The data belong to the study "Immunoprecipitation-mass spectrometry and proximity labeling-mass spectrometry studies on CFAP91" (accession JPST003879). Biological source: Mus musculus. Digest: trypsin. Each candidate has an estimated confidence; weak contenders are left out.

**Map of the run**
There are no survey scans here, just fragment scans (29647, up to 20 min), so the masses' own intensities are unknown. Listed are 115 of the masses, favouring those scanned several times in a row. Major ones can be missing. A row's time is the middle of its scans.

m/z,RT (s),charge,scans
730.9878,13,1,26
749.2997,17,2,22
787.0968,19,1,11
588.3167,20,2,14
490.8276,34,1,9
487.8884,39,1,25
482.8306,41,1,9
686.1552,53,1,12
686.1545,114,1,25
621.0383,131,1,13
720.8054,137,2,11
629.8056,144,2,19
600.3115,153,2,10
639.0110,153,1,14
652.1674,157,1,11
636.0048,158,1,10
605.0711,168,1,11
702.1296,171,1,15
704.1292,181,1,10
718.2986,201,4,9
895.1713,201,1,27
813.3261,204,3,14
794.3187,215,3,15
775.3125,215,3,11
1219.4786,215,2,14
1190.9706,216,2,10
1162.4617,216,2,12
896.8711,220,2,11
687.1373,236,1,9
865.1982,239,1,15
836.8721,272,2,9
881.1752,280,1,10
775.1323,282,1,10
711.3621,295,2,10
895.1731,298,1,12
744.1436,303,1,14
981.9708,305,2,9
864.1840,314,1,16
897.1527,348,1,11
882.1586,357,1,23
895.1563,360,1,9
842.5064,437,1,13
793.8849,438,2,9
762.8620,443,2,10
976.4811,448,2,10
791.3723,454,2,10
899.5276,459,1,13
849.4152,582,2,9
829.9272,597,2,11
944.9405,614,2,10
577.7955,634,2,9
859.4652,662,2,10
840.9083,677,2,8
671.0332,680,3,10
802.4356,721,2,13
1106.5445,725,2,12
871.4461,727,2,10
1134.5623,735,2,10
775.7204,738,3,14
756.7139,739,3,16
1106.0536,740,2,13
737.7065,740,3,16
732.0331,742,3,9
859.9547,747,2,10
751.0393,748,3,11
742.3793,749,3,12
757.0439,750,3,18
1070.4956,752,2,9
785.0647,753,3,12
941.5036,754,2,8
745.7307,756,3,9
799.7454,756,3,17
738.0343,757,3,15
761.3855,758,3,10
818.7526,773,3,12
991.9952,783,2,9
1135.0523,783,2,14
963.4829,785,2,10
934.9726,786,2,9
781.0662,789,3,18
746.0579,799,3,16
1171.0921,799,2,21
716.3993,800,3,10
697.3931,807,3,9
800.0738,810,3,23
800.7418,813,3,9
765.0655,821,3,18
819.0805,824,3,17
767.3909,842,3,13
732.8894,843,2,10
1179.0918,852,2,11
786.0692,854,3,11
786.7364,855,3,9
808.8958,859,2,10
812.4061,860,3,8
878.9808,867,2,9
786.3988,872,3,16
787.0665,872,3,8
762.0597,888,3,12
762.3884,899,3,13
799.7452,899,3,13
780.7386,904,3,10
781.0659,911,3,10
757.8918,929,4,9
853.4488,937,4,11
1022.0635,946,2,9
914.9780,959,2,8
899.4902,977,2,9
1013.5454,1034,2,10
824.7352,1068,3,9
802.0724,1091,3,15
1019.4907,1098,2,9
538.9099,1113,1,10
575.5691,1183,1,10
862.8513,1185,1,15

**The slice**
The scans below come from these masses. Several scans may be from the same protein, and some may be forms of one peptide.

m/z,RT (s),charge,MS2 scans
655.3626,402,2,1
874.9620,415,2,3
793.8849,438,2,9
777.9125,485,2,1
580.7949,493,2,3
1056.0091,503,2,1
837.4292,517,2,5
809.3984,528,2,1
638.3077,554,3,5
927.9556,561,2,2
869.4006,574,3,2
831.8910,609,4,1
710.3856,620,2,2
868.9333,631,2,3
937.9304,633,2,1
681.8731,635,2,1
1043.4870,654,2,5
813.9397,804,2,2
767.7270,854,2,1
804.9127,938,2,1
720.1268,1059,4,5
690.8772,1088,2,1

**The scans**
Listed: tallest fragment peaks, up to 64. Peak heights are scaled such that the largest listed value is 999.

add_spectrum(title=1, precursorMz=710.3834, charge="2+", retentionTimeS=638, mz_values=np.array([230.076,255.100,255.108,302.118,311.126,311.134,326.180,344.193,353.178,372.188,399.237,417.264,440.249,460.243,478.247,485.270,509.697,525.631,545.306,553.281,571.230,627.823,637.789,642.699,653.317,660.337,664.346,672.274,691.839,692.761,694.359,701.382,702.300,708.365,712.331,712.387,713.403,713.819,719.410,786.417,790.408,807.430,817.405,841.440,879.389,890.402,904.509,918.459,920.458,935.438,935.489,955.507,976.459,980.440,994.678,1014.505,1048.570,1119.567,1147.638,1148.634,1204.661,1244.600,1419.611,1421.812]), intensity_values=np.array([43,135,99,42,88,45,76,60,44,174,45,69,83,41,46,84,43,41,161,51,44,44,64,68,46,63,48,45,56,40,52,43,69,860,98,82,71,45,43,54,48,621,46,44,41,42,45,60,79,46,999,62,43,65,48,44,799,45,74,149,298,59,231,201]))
Matches:
* [Carbamidomethyl]-GTGVIQVYEIQR, favoured, 70%
Source protein: Dynein axonemal assembly factor 10 (Dnaaf10, Q8BGF3), if the peptide is right
Peak annotations:
* 255.108 = b3-H2O
* 344.193 = a4
* 372.188 = b4
* 399.237 = y3-NH3
* 485.270 = b5
* 545.306 = y4
* 701.382 = parent-H2O++
* 708.365 = y5
* 712.387 = b7
* 790.408 = y6-NH3
* 807.430 = y6
* 918.459 = y7-NH3
* 935.489 = y7
* 1048.570 = y8
* 1147.638 = y9
* 1204.661 = y10

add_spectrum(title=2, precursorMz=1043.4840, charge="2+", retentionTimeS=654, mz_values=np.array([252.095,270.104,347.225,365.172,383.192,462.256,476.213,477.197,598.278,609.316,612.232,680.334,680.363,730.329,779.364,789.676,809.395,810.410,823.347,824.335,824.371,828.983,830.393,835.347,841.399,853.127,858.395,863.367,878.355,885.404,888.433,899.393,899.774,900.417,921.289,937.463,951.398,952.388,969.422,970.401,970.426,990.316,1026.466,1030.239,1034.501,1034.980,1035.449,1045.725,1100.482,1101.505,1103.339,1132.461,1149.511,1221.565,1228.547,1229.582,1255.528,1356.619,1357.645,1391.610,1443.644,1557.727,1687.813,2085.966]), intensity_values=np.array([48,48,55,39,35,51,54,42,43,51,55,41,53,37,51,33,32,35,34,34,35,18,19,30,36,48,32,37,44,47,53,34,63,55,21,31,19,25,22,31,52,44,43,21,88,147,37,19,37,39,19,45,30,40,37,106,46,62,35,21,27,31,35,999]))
Matches:
* [Carbamidomethyl]-QTIENSQGAYQEAFDISK, favoured, 75%
Source protein: 14-3-3 protein theta (Ywhaq, P68254), if the peptide is right
Peak annotations:
* 270.104 = b2-NH3
* 347.225 = y3
* 383.192 = b3-NH3
* 462.256 = y4
* 476.213 = internal QEAF
* 609.316 = y5
* 680.363 = y6
* 730.329 = b6
* 779.364 = y14++
* 809.395 = y7
* 830.393 = a7
* 858.395 = b7
* 900.417 = y16++
* 937.463 = y8
* 969.422 = b9-NH3
* 1034.501 = parent-H2O++
* 1034.980 = parent-NH3++
* 1149.511 = b10
* 1356.619 = y12
* 1557.727 = y14
* 2085.966 = parent

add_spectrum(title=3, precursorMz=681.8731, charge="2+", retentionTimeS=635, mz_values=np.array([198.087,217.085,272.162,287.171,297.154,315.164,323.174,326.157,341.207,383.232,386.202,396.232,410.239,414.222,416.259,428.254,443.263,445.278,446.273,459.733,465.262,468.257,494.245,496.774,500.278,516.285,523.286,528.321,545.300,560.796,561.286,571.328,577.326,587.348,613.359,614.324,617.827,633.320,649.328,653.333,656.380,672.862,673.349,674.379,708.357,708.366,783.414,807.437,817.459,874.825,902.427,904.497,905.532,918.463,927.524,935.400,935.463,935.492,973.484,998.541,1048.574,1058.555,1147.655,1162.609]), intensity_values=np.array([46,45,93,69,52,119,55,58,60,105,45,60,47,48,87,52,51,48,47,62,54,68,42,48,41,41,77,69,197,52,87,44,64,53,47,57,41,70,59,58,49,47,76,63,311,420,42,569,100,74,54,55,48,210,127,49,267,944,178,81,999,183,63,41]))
Matches:
* GTGVIQVYEIQR, secure, 99%
Source protein: Dynein axonemal assembly factor 10 (Dnaaf10, Q8BGF3)
Peak annotations:
* 198.087 = b3-H2O
* 287.171 = a4
* 297.154 = b4-H2O
* 315.164 = b4
* 410.239 = b5-H2O
* 416.259 = y3
* 428.254 = b5
* 459.733 = y7-NH3++
* 468.257 = y7++
* 516.285 = y8-NH3++
* 545.300 = y4
* 672.862 = parent-H2O++
* 673.349 = parent-NH3++
* 708.366 = y5
* 807.437 = y6
* 918.463 = y7-NH3
* 935.492 = y7
* 1048.574 = y8
* 1147.655 = y9

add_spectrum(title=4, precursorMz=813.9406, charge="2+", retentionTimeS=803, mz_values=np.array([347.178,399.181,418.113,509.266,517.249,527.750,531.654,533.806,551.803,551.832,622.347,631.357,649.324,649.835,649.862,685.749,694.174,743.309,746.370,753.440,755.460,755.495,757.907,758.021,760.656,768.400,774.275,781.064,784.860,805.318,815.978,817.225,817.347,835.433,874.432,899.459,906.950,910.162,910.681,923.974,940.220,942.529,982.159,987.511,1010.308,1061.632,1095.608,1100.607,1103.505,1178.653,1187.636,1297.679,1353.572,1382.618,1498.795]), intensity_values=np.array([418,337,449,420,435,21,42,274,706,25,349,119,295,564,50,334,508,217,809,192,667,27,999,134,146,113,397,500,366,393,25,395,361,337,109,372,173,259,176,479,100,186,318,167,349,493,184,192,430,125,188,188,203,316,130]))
Matches:
* IPTQSLLQDVTGQAR, secure, 99%
Source protein: Sperm-associated antigen 17 (Spag17, Q5S003)
Peak annotations:
* 509.266 = b5-H2O
* 622.347 = b6-H2O
* 631.357 = y6
* 649.835 = y12-NH3++
* 746.370 = y7
* 753.440 = b7
* 874.432 = y8
* 987.511 = y9
* 1095.608 = b10
* 1100.607 = y10
* 1178.653 = b11-H2O
* 1187.636 = y11
* 1297.679 = y12-H2O

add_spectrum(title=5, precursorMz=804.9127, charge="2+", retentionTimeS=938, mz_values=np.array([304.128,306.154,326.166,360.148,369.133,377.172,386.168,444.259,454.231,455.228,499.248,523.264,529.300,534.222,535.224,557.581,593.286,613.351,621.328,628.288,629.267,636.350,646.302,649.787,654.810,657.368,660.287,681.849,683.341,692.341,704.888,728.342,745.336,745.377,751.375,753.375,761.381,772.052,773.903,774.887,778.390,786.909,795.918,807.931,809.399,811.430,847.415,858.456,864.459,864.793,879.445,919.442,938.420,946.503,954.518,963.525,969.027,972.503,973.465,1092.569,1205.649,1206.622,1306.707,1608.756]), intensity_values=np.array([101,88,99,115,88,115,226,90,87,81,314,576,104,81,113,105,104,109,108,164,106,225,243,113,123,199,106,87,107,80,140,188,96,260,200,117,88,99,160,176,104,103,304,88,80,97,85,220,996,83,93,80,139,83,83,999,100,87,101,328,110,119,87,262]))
Matches:
* SNTTLEVLDLSFNR, secure, 99%
Source protein: Leucine-rich repeat-containing protein 34 (Lrrc34, Q9DAM1)
Peak annotations:
* 386.168 = b4-H2O
* 499.248 = b5-H2O
* 523.264 = y4
* 628.288 = b6-H2O
* 629.267 = b6-NH3
* 636.350 = y5
* 646.302 = b6
* 728.342 = b7-NH3
* 745.377 = b7
* 751.375 = y6
* 795.918 = parent-H2O++
* 847.415 = y7-NH3
* 858.456 = b8
* 864.459 = y7
* 946.503 = y8-NH3
* 963.525 = y8
* 1092.569 = y9
* 1205.649 = y10
* 1306.707 = y11

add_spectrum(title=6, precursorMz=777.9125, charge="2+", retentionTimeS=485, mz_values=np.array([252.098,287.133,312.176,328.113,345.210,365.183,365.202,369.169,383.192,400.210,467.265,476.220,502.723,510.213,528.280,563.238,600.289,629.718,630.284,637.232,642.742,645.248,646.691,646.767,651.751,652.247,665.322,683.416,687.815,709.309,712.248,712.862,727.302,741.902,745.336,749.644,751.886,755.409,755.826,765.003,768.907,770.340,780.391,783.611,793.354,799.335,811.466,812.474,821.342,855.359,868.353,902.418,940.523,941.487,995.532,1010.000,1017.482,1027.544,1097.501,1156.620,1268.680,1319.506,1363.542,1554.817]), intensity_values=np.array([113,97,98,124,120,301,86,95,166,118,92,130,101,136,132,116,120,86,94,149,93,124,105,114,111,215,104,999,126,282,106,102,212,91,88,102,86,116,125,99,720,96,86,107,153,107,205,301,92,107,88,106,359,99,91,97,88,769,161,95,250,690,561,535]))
Matches:
* [Carbamidomethyl]-QTLQSEQPLQVAR, uncertain, 40%
Source protein: 26S proteasome regulatory subunit 7 (Psmc2, P46471), if the peptide is right
Peak annotations:
* 287.133 = b2
* 383.192 = b3-NH3
* 400.210 = b3
* 528.280 = b4
* 683.416 = y6
* 768.907 = parent-H2O++
* 811.466 = y7
* 940.523 = y8
* 1027.544 = y9
* 1268.680 = y11
* 1554.817 = parent

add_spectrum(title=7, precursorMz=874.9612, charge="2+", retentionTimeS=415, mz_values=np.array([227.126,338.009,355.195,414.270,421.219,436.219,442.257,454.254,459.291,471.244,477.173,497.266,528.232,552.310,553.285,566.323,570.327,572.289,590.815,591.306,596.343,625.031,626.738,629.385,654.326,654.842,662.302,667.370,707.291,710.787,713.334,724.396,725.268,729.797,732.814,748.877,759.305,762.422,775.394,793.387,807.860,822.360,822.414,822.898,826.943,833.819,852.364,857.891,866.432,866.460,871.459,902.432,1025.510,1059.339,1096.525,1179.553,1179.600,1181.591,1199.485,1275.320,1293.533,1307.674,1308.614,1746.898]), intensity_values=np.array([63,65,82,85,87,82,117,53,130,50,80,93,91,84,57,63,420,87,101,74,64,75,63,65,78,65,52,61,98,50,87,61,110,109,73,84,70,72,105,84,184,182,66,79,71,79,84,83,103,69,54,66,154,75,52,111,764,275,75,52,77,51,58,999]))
Matches:
* VTIQQPGPSSTSPQPPK, probable, 90%
Source protein: Axonemal dynein light intermediate polypeptide 1 (Dnali1, Q8BVN8)
Peak annotations:
* 421.219 = y8++
* 442.257 = b4
* 552.310 = b5-H2O
* 553.285 = b5-NH3
* 566.323 = y5
* 570.327 = b5
* 654.326 = y13++
* 667.370 = b6
* 724.396 = b7
* 866.460 = parent-NH3++
* 1025.510 = y10
* 1179.600 = y12
* 1307.674 = y13

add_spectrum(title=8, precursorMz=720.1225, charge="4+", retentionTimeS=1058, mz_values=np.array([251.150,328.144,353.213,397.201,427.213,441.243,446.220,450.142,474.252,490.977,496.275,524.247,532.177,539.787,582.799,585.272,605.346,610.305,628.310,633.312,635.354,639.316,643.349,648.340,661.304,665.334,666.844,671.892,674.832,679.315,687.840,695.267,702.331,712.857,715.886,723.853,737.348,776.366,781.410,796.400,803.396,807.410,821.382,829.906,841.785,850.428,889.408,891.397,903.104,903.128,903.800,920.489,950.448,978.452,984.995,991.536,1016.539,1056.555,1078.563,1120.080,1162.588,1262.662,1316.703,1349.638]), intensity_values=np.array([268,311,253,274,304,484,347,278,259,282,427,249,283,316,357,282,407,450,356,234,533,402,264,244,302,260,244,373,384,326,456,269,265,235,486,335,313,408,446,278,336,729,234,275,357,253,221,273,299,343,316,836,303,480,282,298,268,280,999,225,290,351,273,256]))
Matches: not identified

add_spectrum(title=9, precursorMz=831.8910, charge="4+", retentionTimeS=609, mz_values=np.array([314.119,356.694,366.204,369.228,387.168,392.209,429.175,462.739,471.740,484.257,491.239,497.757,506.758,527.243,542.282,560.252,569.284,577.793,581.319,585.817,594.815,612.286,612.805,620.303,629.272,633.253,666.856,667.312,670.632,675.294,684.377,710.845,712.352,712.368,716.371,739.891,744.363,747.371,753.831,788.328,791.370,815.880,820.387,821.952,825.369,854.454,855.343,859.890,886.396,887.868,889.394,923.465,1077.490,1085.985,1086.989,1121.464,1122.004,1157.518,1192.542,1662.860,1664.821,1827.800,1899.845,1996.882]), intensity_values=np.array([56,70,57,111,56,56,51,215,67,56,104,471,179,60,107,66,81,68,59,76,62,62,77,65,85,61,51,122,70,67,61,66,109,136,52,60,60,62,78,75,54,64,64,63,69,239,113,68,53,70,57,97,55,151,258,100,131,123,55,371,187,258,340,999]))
Matches:
* RPAASSAAAASAAASSPAGGGGEAQELLEHC[Carbamidomethyl]GVC[Carbamidomethyl]R, probable, 90%
Source protein: Transcription intermediary factor 1-beta (Trim28, Q62318)
Peak annotations:
* 356.694 = b8++
* 392.209 = b9++
* 491.239 = y4
* 497.757 = b12-H2O++
* 506.758 = b12++
* 542.282 = b13++
* 569.284 = b14-NH3++
* 577.793 = b14++
* 612.805 = b15-NH3++
* 684.377 = a8
* 712.368 = b8
* 788.328 = y6
* 854.454 = b10
* 886.396 = y16++
* 923.465 = b11-H2O
* 1085.985 = y21++
* 1192.542 = y24++
* 1899.845 = y18
* 1996.882 = y19

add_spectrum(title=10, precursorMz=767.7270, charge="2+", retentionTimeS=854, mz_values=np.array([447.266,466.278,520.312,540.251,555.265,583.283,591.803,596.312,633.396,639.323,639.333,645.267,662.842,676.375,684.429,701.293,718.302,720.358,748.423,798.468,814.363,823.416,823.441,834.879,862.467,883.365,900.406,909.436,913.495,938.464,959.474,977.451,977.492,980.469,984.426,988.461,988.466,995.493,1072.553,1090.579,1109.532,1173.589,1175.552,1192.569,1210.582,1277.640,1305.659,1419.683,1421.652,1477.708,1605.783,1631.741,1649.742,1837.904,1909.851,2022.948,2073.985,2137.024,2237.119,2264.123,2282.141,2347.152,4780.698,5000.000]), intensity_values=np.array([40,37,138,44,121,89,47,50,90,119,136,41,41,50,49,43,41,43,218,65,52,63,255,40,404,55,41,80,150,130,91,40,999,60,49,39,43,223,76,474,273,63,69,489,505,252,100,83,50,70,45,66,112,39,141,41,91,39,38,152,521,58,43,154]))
Matches: unknown
A peptide near this m/z would explain some peaks: IITHPNFNGNTLDNDIM[Oxidation]LIK [z=3] - y5 633.396, b6 676.375, y6 748.423, b7 823.441, y7 862.467, y8 977.492, y9 1090.579

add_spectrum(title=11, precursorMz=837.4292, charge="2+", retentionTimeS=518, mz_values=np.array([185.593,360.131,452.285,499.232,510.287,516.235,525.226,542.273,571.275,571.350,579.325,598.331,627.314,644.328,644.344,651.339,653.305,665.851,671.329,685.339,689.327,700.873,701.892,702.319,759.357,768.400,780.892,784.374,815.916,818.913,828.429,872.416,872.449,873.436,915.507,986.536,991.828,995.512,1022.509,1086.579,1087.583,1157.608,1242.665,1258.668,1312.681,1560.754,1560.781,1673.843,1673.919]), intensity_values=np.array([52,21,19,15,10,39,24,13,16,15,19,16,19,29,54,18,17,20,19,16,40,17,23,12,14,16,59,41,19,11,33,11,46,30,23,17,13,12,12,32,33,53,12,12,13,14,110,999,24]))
Matches:
* LC[Carbamidomethyl]AATATILDKPEDR, secure, 99%
Source protein: D-dopachrome decarboxylase (Ddt, O35215)
Peak annotations:
* 499.232 = b5-H2O
* 516.235 = y4
* 627.314 = y5-NH3
* 644.344 = y5
* 671.329 = b7-H2O
* 689.327 = b7
* 700.873 = y13++
* 759.357 = y6
* 780.892 = y14++
* 828.429 = parent-H2O++
* 872.449 = y7
* 915.507 = b9
* 1086.579 = y9
* 1087.583 = y9 isotope
* 1157.608 = y10
* 1258.668 = y11
* 1312.681 = y12-NH3
* 1560.781 = y14

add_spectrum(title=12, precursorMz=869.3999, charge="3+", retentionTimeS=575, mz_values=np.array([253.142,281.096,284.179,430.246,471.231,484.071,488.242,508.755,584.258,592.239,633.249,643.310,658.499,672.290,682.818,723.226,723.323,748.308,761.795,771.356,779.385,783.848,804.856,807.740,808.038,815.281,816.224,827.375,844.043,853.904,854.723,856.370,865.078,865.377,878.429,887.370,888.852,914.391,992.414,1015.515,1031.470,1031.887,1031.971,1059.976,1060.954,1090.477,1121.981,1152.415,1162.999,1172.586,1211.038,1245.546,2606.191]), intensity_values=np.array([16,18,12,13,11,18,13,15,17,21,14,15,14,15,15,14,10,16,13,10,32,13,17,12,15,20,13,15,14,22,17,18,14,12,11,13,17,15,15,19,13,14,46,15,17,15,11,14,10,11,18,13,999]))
Matches:
* [Carbamidomethyl]-KPFDPENTEEAEFHVDESTTVK, outside chance, 35%
Source protein: Alpha-1-antitrypsin 1-1 (Serpina1a, P07758) (or a close relative), if the peptide is right
Peak annotations:
* 430.246 = b3
* 771.356 = b6
* 779.385 = y7
* 856.370 = b14-NH3++
* 878.429 = y8
* 1015.515 = y9
* 1031.470 = y18++
* 1121.981 = b19-NH3++
* 1211.038 = y21++
* 2606.191 = parent

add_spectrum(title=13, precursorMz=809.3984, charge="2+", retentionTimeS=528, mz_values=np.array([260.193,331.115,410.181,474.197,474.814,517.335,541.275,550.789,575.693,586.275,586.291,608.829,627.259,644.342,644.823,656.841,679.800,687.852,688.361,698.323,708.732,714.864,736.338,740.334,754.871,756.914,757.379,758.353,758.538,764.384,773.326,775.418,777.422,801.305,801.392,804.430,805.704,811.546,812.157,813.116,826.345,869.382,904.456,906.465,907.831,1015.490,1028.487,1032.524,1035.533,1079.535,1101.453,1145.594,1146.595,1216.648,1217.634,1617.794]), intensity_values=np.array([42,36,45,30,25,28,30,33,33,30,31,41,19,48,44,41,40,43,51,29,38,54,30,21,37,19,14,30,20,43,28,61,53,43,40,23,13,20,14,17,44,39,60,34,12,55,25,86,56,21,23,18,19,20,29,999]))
Matches:
* DGASAALQEEEKELK, secure, 99%
Source protein: GI:13385330 (1700010I14Rik, Q7TPG0)
Peak annotations:
* 260.193 = y2
* 517.335 = y4
* 586.291 = b7
* 608.829 = y10++
* 644.342 = y11++
* 679.800 = b13++
* 687.852 = y12++
* 714.864 = y13-NH3++
* 736.338 = b14++
* 775.418 = y6
* 826.345 = b9-NH3
* 904.456 = y7
* 1015.490 = y8-NH3
* 1032.524 = y8
* 1101.453 = b11
* 1145.594 = y9
* 1146.595 = y9 isotope
* 1216.648 = y10
* 1617.794 = parent

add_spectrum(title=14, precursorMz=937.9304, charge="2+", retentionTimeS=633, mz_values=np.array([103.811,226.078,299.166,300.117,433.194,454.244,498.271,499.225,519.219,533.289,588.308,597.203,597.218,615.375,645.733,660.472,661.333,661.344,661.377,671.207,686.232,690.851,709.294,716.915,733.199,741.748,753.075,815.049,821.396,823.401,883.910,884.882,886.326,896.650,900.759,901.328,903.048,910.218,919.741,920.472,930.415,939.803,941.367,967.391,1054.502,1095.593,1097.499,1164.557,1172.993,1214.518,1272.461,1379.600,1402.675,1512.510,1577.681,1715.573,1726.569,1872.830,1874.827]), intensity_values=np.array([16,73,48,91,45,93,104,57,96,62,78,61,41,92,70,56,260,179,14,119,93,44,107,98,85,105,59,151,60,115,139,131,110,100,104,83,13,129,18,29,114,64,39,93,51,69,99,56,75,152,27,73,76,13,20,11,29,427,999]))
Matches:
* [Carbamidomethyl]-LQAQYC[Carbamidomethyl]YLC[Carbamidomethyl]SENIR, uncertain, 40%
Source protein: Leucine-rich repeat-containing protein 34 (Lrrc34, Q9DAM1), if the peptide is right
Peak annotations:
* 299.166 = b2
* 498.271 = b4
* 661.333 = b5
* 967.391 = b7-NH3
* 1054.502 = y8
* 1097.499 = b8
* 1214.518 = y9

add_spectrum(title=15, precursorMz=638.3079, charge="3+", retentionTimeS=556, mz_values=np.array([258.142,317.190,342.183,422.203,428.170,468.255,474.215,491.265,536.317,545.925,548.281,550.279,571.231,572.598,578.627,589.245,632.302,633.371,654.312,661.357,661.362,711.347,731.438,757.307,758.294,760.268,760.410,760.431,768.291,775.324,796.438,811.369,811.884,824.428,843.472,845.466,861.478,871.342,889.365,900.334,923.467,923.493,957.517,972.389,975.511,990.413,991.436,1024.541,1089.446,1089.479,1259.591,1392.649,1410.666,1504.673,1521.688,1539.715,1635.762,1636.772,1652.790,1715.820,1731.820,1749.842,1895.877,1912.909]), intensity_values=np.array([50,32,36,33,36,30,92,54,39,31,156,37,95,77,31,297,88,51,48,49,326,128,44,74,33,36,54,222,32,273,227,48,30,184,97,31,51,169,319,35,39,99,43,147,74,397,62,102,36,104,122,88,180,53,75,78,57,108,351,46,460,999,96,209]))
Matches:
* C[Carbamidomethyl]APPEPPSGPVPHVRC[Carbamidomethyl]R, outside chance, 30%
Peak annotations:
* 474.215 = y3-NH3
* 632.302 = parent-H2O+++
* 824.428 = y6
* 923.493 = y7

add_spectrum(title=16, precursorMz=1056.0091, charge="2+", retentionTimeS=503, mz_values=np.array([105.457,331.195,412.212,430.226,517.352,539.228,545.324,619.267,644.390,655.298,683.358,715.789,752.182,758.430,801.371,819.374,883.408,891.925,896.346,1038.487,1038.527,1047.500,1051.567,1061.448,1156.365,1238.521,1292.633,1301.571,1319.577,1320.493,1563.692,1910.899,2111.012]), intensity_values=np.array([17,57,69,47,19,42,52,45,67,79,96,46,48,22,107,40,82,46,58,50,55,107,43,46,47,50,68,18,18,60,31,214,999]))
Matches:
* SLQTSSSQNQYENVTISPK, probable, 90%
Source protein: Sperm-associated antigen 17 (Spag17, Q5S003)
Peak annotations:
* 331.195 = y3
* 412.212 = b4-H2O
* 430.226 = b4
* 545.324 = y5
* 644.390 = y6
* 758.430 = y7
* 801.371 = b8-H2O
* 819.374 = b8
* 883.408 = y16-NH3++
* 891.925 = y16++
* 1047.500 = parent-NH3++
* 1292.633 = y11
* 1910.899 = y17
* 2111.012 = parent

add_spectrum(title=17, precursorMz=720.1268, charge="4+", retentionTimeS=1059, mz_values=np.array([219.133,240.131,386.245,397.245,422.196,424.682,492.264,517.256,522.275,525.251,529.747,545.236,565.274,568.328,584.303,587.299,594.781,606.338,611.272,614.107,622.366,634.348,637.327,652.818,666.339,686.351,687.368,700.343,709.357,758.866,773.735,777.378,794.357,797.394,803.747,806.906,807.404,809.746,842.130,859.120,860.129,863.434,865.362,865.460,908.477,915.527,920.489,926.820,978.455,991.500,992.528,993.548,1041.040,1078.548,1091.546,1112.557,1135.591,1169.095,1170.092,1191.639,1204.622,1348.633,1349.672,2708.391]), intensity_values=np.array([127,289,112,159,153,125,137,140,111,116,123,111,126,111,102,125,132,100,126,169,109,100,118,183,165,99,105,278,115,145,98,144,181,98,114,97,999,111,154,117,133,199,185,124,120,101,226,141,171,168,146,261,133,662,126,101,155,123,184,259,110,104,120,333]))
Matches: no reliable match

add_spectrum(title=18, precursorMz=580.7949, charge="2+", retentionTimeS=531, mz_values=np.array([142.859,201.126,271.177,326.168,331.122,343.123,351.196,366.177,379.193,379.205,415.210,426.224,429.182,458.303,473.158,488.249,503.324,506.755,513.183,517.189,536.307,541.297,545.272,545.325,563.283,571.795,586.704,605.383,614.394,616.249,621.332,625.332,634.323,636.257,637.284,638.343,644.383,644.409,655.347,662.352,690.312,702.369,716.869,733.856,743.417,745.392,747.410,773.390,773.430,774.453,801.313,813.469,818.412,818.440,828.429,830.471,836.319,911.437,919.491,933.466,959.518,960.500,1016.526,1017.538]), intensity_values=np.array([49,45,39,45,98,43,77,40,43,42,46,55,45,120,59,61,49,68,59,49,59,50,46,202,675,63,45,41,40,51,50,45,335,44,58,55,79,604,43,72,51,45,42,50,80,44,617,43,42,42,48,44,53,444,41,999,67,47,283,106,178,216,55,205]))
Matches:
* [Carbamidomethyl]-SGEGEVSGLLR, probable, 85%
Source protein: Transcription intermediary factor 1-beta (Trim28, Q62318)
Peak annotations:
* 271.177 = y2-NH3
* 331.122 = b3
* 458.303 = y4
* 517.189 = b5
* 571.795 = parent-H2O++
* 616.249 = b6
* 644.409 = y6
* 830.471 = y8
* 959.518 = y9
* 1016.526 = y10

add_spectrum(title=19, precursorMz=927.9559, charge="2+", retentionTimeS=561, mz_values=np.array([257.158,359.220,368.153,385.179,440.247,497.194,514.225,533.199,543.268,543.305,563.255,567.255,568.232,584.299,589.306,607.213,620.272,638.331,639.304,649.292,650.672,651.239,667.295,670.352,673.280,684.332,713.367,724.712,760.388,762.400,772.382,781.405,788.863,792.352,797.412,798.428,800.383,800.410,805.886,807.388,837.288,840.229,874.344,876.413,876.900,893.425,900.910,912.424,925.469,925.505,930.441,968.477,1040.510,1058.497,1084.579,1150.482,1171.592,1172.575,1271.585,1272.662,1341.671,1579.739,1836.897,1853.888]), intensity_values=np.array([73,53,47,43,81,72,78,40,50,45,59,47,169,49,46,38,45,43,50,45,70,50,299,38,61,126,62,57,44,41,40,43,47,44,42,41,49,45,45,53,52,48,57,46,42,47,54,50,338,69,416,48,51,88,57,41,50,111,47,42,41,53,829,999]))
Matches:
* QQQEAVLQPEDIEAEK, probable, 90%
Source protein: Sperm-associated antigen 17 (Spag17, Q5S003)
Peak annotations:
* 368.153 = b3-NH3
* 385.179 = b3
* 497.194 = b4-NH3
* 514.225 = b4
* 567.255 = b5-H2O
* 568.232 = b5-NH3
* 667.295 = b6-NH3
* 684.332 = b6
* 797.412 = b7
* 912.424 = y8-H2O
* 925.469 = b8
* 930.441 = y8
* 1040.510 = y9-H2O
* 1058.497 = y9
* 1171.592 = y10
* 1341.671 = y12
* 1579.739 = b14

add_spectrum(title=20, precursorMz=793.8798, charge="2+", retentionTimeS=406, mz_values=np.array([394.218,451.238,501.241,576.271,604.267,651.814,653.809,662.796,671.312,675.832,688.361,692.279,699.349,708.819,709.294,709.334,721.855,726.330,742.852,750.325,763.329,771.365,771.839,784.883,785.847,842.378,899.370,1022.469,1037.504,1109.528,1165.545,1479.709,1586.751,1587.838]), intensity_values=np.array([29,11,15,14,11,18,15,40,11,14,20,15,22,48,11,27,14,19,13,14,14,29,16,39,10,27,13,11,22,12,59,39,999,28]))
Matches: no confident match

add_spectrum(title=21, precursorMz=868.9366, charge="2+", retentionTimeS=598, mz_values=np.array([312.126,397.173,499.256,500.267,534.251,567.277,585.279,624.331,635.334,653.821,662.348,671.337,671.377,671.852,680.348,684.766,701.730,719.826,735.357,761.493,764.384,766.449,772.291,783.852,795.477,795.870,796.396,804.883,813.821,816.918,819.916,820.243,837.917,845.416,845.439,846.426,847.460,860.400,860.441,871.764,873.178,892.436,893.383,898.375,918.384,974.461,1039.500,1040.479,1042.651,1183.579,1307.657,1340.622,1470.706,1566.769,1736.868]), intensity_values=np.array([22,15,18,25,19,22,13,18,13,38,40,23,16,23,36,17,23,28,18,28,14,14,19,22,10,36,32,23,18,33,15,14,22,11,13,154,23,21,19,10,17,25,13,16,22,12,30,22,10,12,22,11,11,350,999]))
Matches:
* [Carbamidomethyl]-LPETSLFETEETRK, probable, 85%
Source protein: Lysine--tRNA ligase (Kars1, Q99MN1)
Peak annotations:
* 567.277 = b5-H2O
* 585.279 = b5
* 662.348 = y5
* 680.348 = b6-H2O
* 735.357 = y12++
* 795.870 = b13++
* 845.439 = b7
* 860.441 = parent-NH3++
* 892.436 = y7
* 1039.500 = y8
* 1566.769 = y13
* 1736.868 = parent

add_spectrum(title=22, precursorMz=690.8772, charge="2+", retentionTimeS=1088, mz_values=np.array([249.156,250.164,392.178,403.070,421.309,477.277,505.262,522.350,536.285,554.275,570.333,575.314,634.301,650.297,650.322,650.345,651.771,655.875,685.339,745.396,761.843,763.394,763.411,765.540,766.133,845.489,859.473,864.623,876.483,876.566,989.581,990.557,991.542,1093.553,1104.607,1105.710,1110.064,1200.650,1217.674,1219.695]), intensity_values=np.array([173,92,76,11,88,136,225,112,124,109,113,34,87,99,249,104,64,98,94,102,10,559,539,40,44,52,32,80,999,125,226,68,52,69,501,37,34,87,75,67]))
Matches:
* YLDLILNDFVR, secure, 99%
Source protein: Lysine--tRNA ligase (Kars1, Q99MN1)
Peak annotations:
* 249.156 = a2
* 392.178 = b3
* 505.262 = b4
* 536.285 = y4
* 650.322 = y5
* 745.396 = y6-H2O
* 763.411 = y6
* 845.489 = b7
* 859.473 = y7-NH3
* 876.483 = y7
* 989.581 = y8
* 1104.607 = y9
* 1200.650 = y10-NH3
* 1217.674 = y10

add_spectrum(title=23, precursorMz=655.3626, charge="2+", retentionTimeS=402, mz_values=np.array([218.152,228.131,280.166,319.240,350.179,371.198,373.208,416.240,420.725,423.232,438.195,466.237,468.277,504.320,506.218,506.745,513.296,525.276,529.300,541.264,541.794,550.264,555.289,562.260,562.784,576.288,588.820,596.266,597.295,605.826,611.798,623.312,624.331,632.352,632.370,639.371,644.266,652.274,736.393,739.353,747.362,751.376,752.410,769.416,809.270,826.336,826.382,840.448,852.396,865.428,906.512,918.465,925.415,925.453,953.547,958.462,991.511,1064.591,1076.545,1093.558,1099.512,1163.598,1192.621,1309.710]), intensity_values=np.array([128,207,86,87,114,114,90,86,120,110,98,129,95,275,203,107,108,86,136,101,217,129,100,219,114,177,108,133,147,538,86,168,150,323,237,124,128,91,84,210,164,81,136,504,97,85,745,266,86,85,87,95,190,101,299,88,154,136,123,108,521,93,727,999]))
Matches:
* VQELAHELATAK, secure, 99%
Source protein: Peroxisomal membrane protein PEX14 (Pex14, Q9R0A0)
Peak annotations:
* 218.152 = y2
* 228.131 = b2
* 373.208 = y4-NH3
* 420.725 = y8++
* 468.277 = y9-H2O++
* 541.794 = y10++
* 605.826 = y11++
* 632.370 = y6
* 769.416 = y7
* 840.448 = y8
* 953.547 = y9
* 991.511 = b9
* 1064.591 = y10-H2O
* 1163.598 = b11
* 1192.621 = y11-H2O
* 1309.710 = parent

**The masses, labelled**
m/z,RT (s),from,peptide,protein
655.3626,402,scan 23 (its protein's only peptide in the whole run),VQELAHELATAK,Pex14 (rests on one peptide)
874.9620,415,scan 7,VTIQQPGPSSTSPQPPK,Dnali1
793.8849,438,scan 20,not assigned,-
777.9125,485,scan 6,[Carbamidomethyl]-QTLQSEQPLQVAR (only a guess),"Psmc2, if the peptide is right"
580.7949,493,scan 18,[Carbamidomethyl]-SGEGEVSGLLR,Trim28
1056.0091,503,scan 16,SLQTSSSQNQYENVTISPK,Spag17
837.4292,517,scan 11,LC[Carbamidomethyl]AATATILDKPEDR,Ddt
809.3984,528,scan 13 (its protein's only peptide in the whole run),DGASAALQEEEKELK,GI:13385330 (Q7TPG0) (rests on one peptide)
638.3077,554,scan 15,C[Carbamidomethyl]APPEPPSGPVPHVRC[Carbamidomethyl]R (only a guess),-
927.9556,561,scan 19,QQQEAVLQPEDIEAEK,Spag17
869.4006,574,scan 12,[Carbamidomethyl]-KPFDPENTEEAEFHVDESTTVK (only a guess),"Serpina1a (or a close relative), if the peptide is right"
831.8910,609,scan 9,RPAASSAAAASAAASSPAGGGGEAQELLEHC[Carbamidomethyl]GVC[Carbamidomethyl]R,Trim28
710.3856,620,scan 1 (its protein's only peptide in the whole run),[Carbamidomethyl]-GTGVIQVYEIQR (uncertain),"Dnaaf10, if the peptide is right (rests on one peptide)"
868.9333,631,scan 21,[Carbamidomethyl]-LPETSLFETEETRK,Kars1
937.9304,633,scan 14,[Carbamidomethyl]-LQAQYC[Carbamidomethyl]YLC[Carbamidomethyl]SENIR (only a guess),"Lrrc34, if the peptide is right"
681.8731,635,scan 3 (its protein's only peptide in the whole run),GTGVIQVYEIQR,Dnaaf10 (rests on one peptide)
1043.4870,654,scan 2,[Carbamidomethyl]-QTIENSQGAYQEAFDISK (uncertain),"Ywhaq, if the peptide is right"
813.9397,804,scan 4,IPTQSLLQDVTGQAR,Spag17
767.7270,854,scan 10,not assigned,-
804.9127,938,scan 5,SNTTLEVLDLSFNR,Lrrc34
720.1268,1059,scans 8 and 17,not assigned,-
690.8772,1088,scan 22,YLDLILNDFVR,Kars1

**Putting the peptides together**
- Scans 4, 16 and 19: 3 peptides of Sperm-associated antigen 17 (Spag17, Q5S003). These scans cover residues 266-281, 2015-2033 and 2108-2122 of its 2320 residues.
- Scans 9 and 18: 2 peptides of Transcription intermediary factor 1-beta (Trim28, Q62318). These scans cover residues 36-70 and 473-483 of its 834 residues.
- Scans 21 and 22: 2 peptides of Lysine--tRNA ligase (Kars1, Q99MN1). These scans cover residues 229-239 and 406-419 of its 595 residues.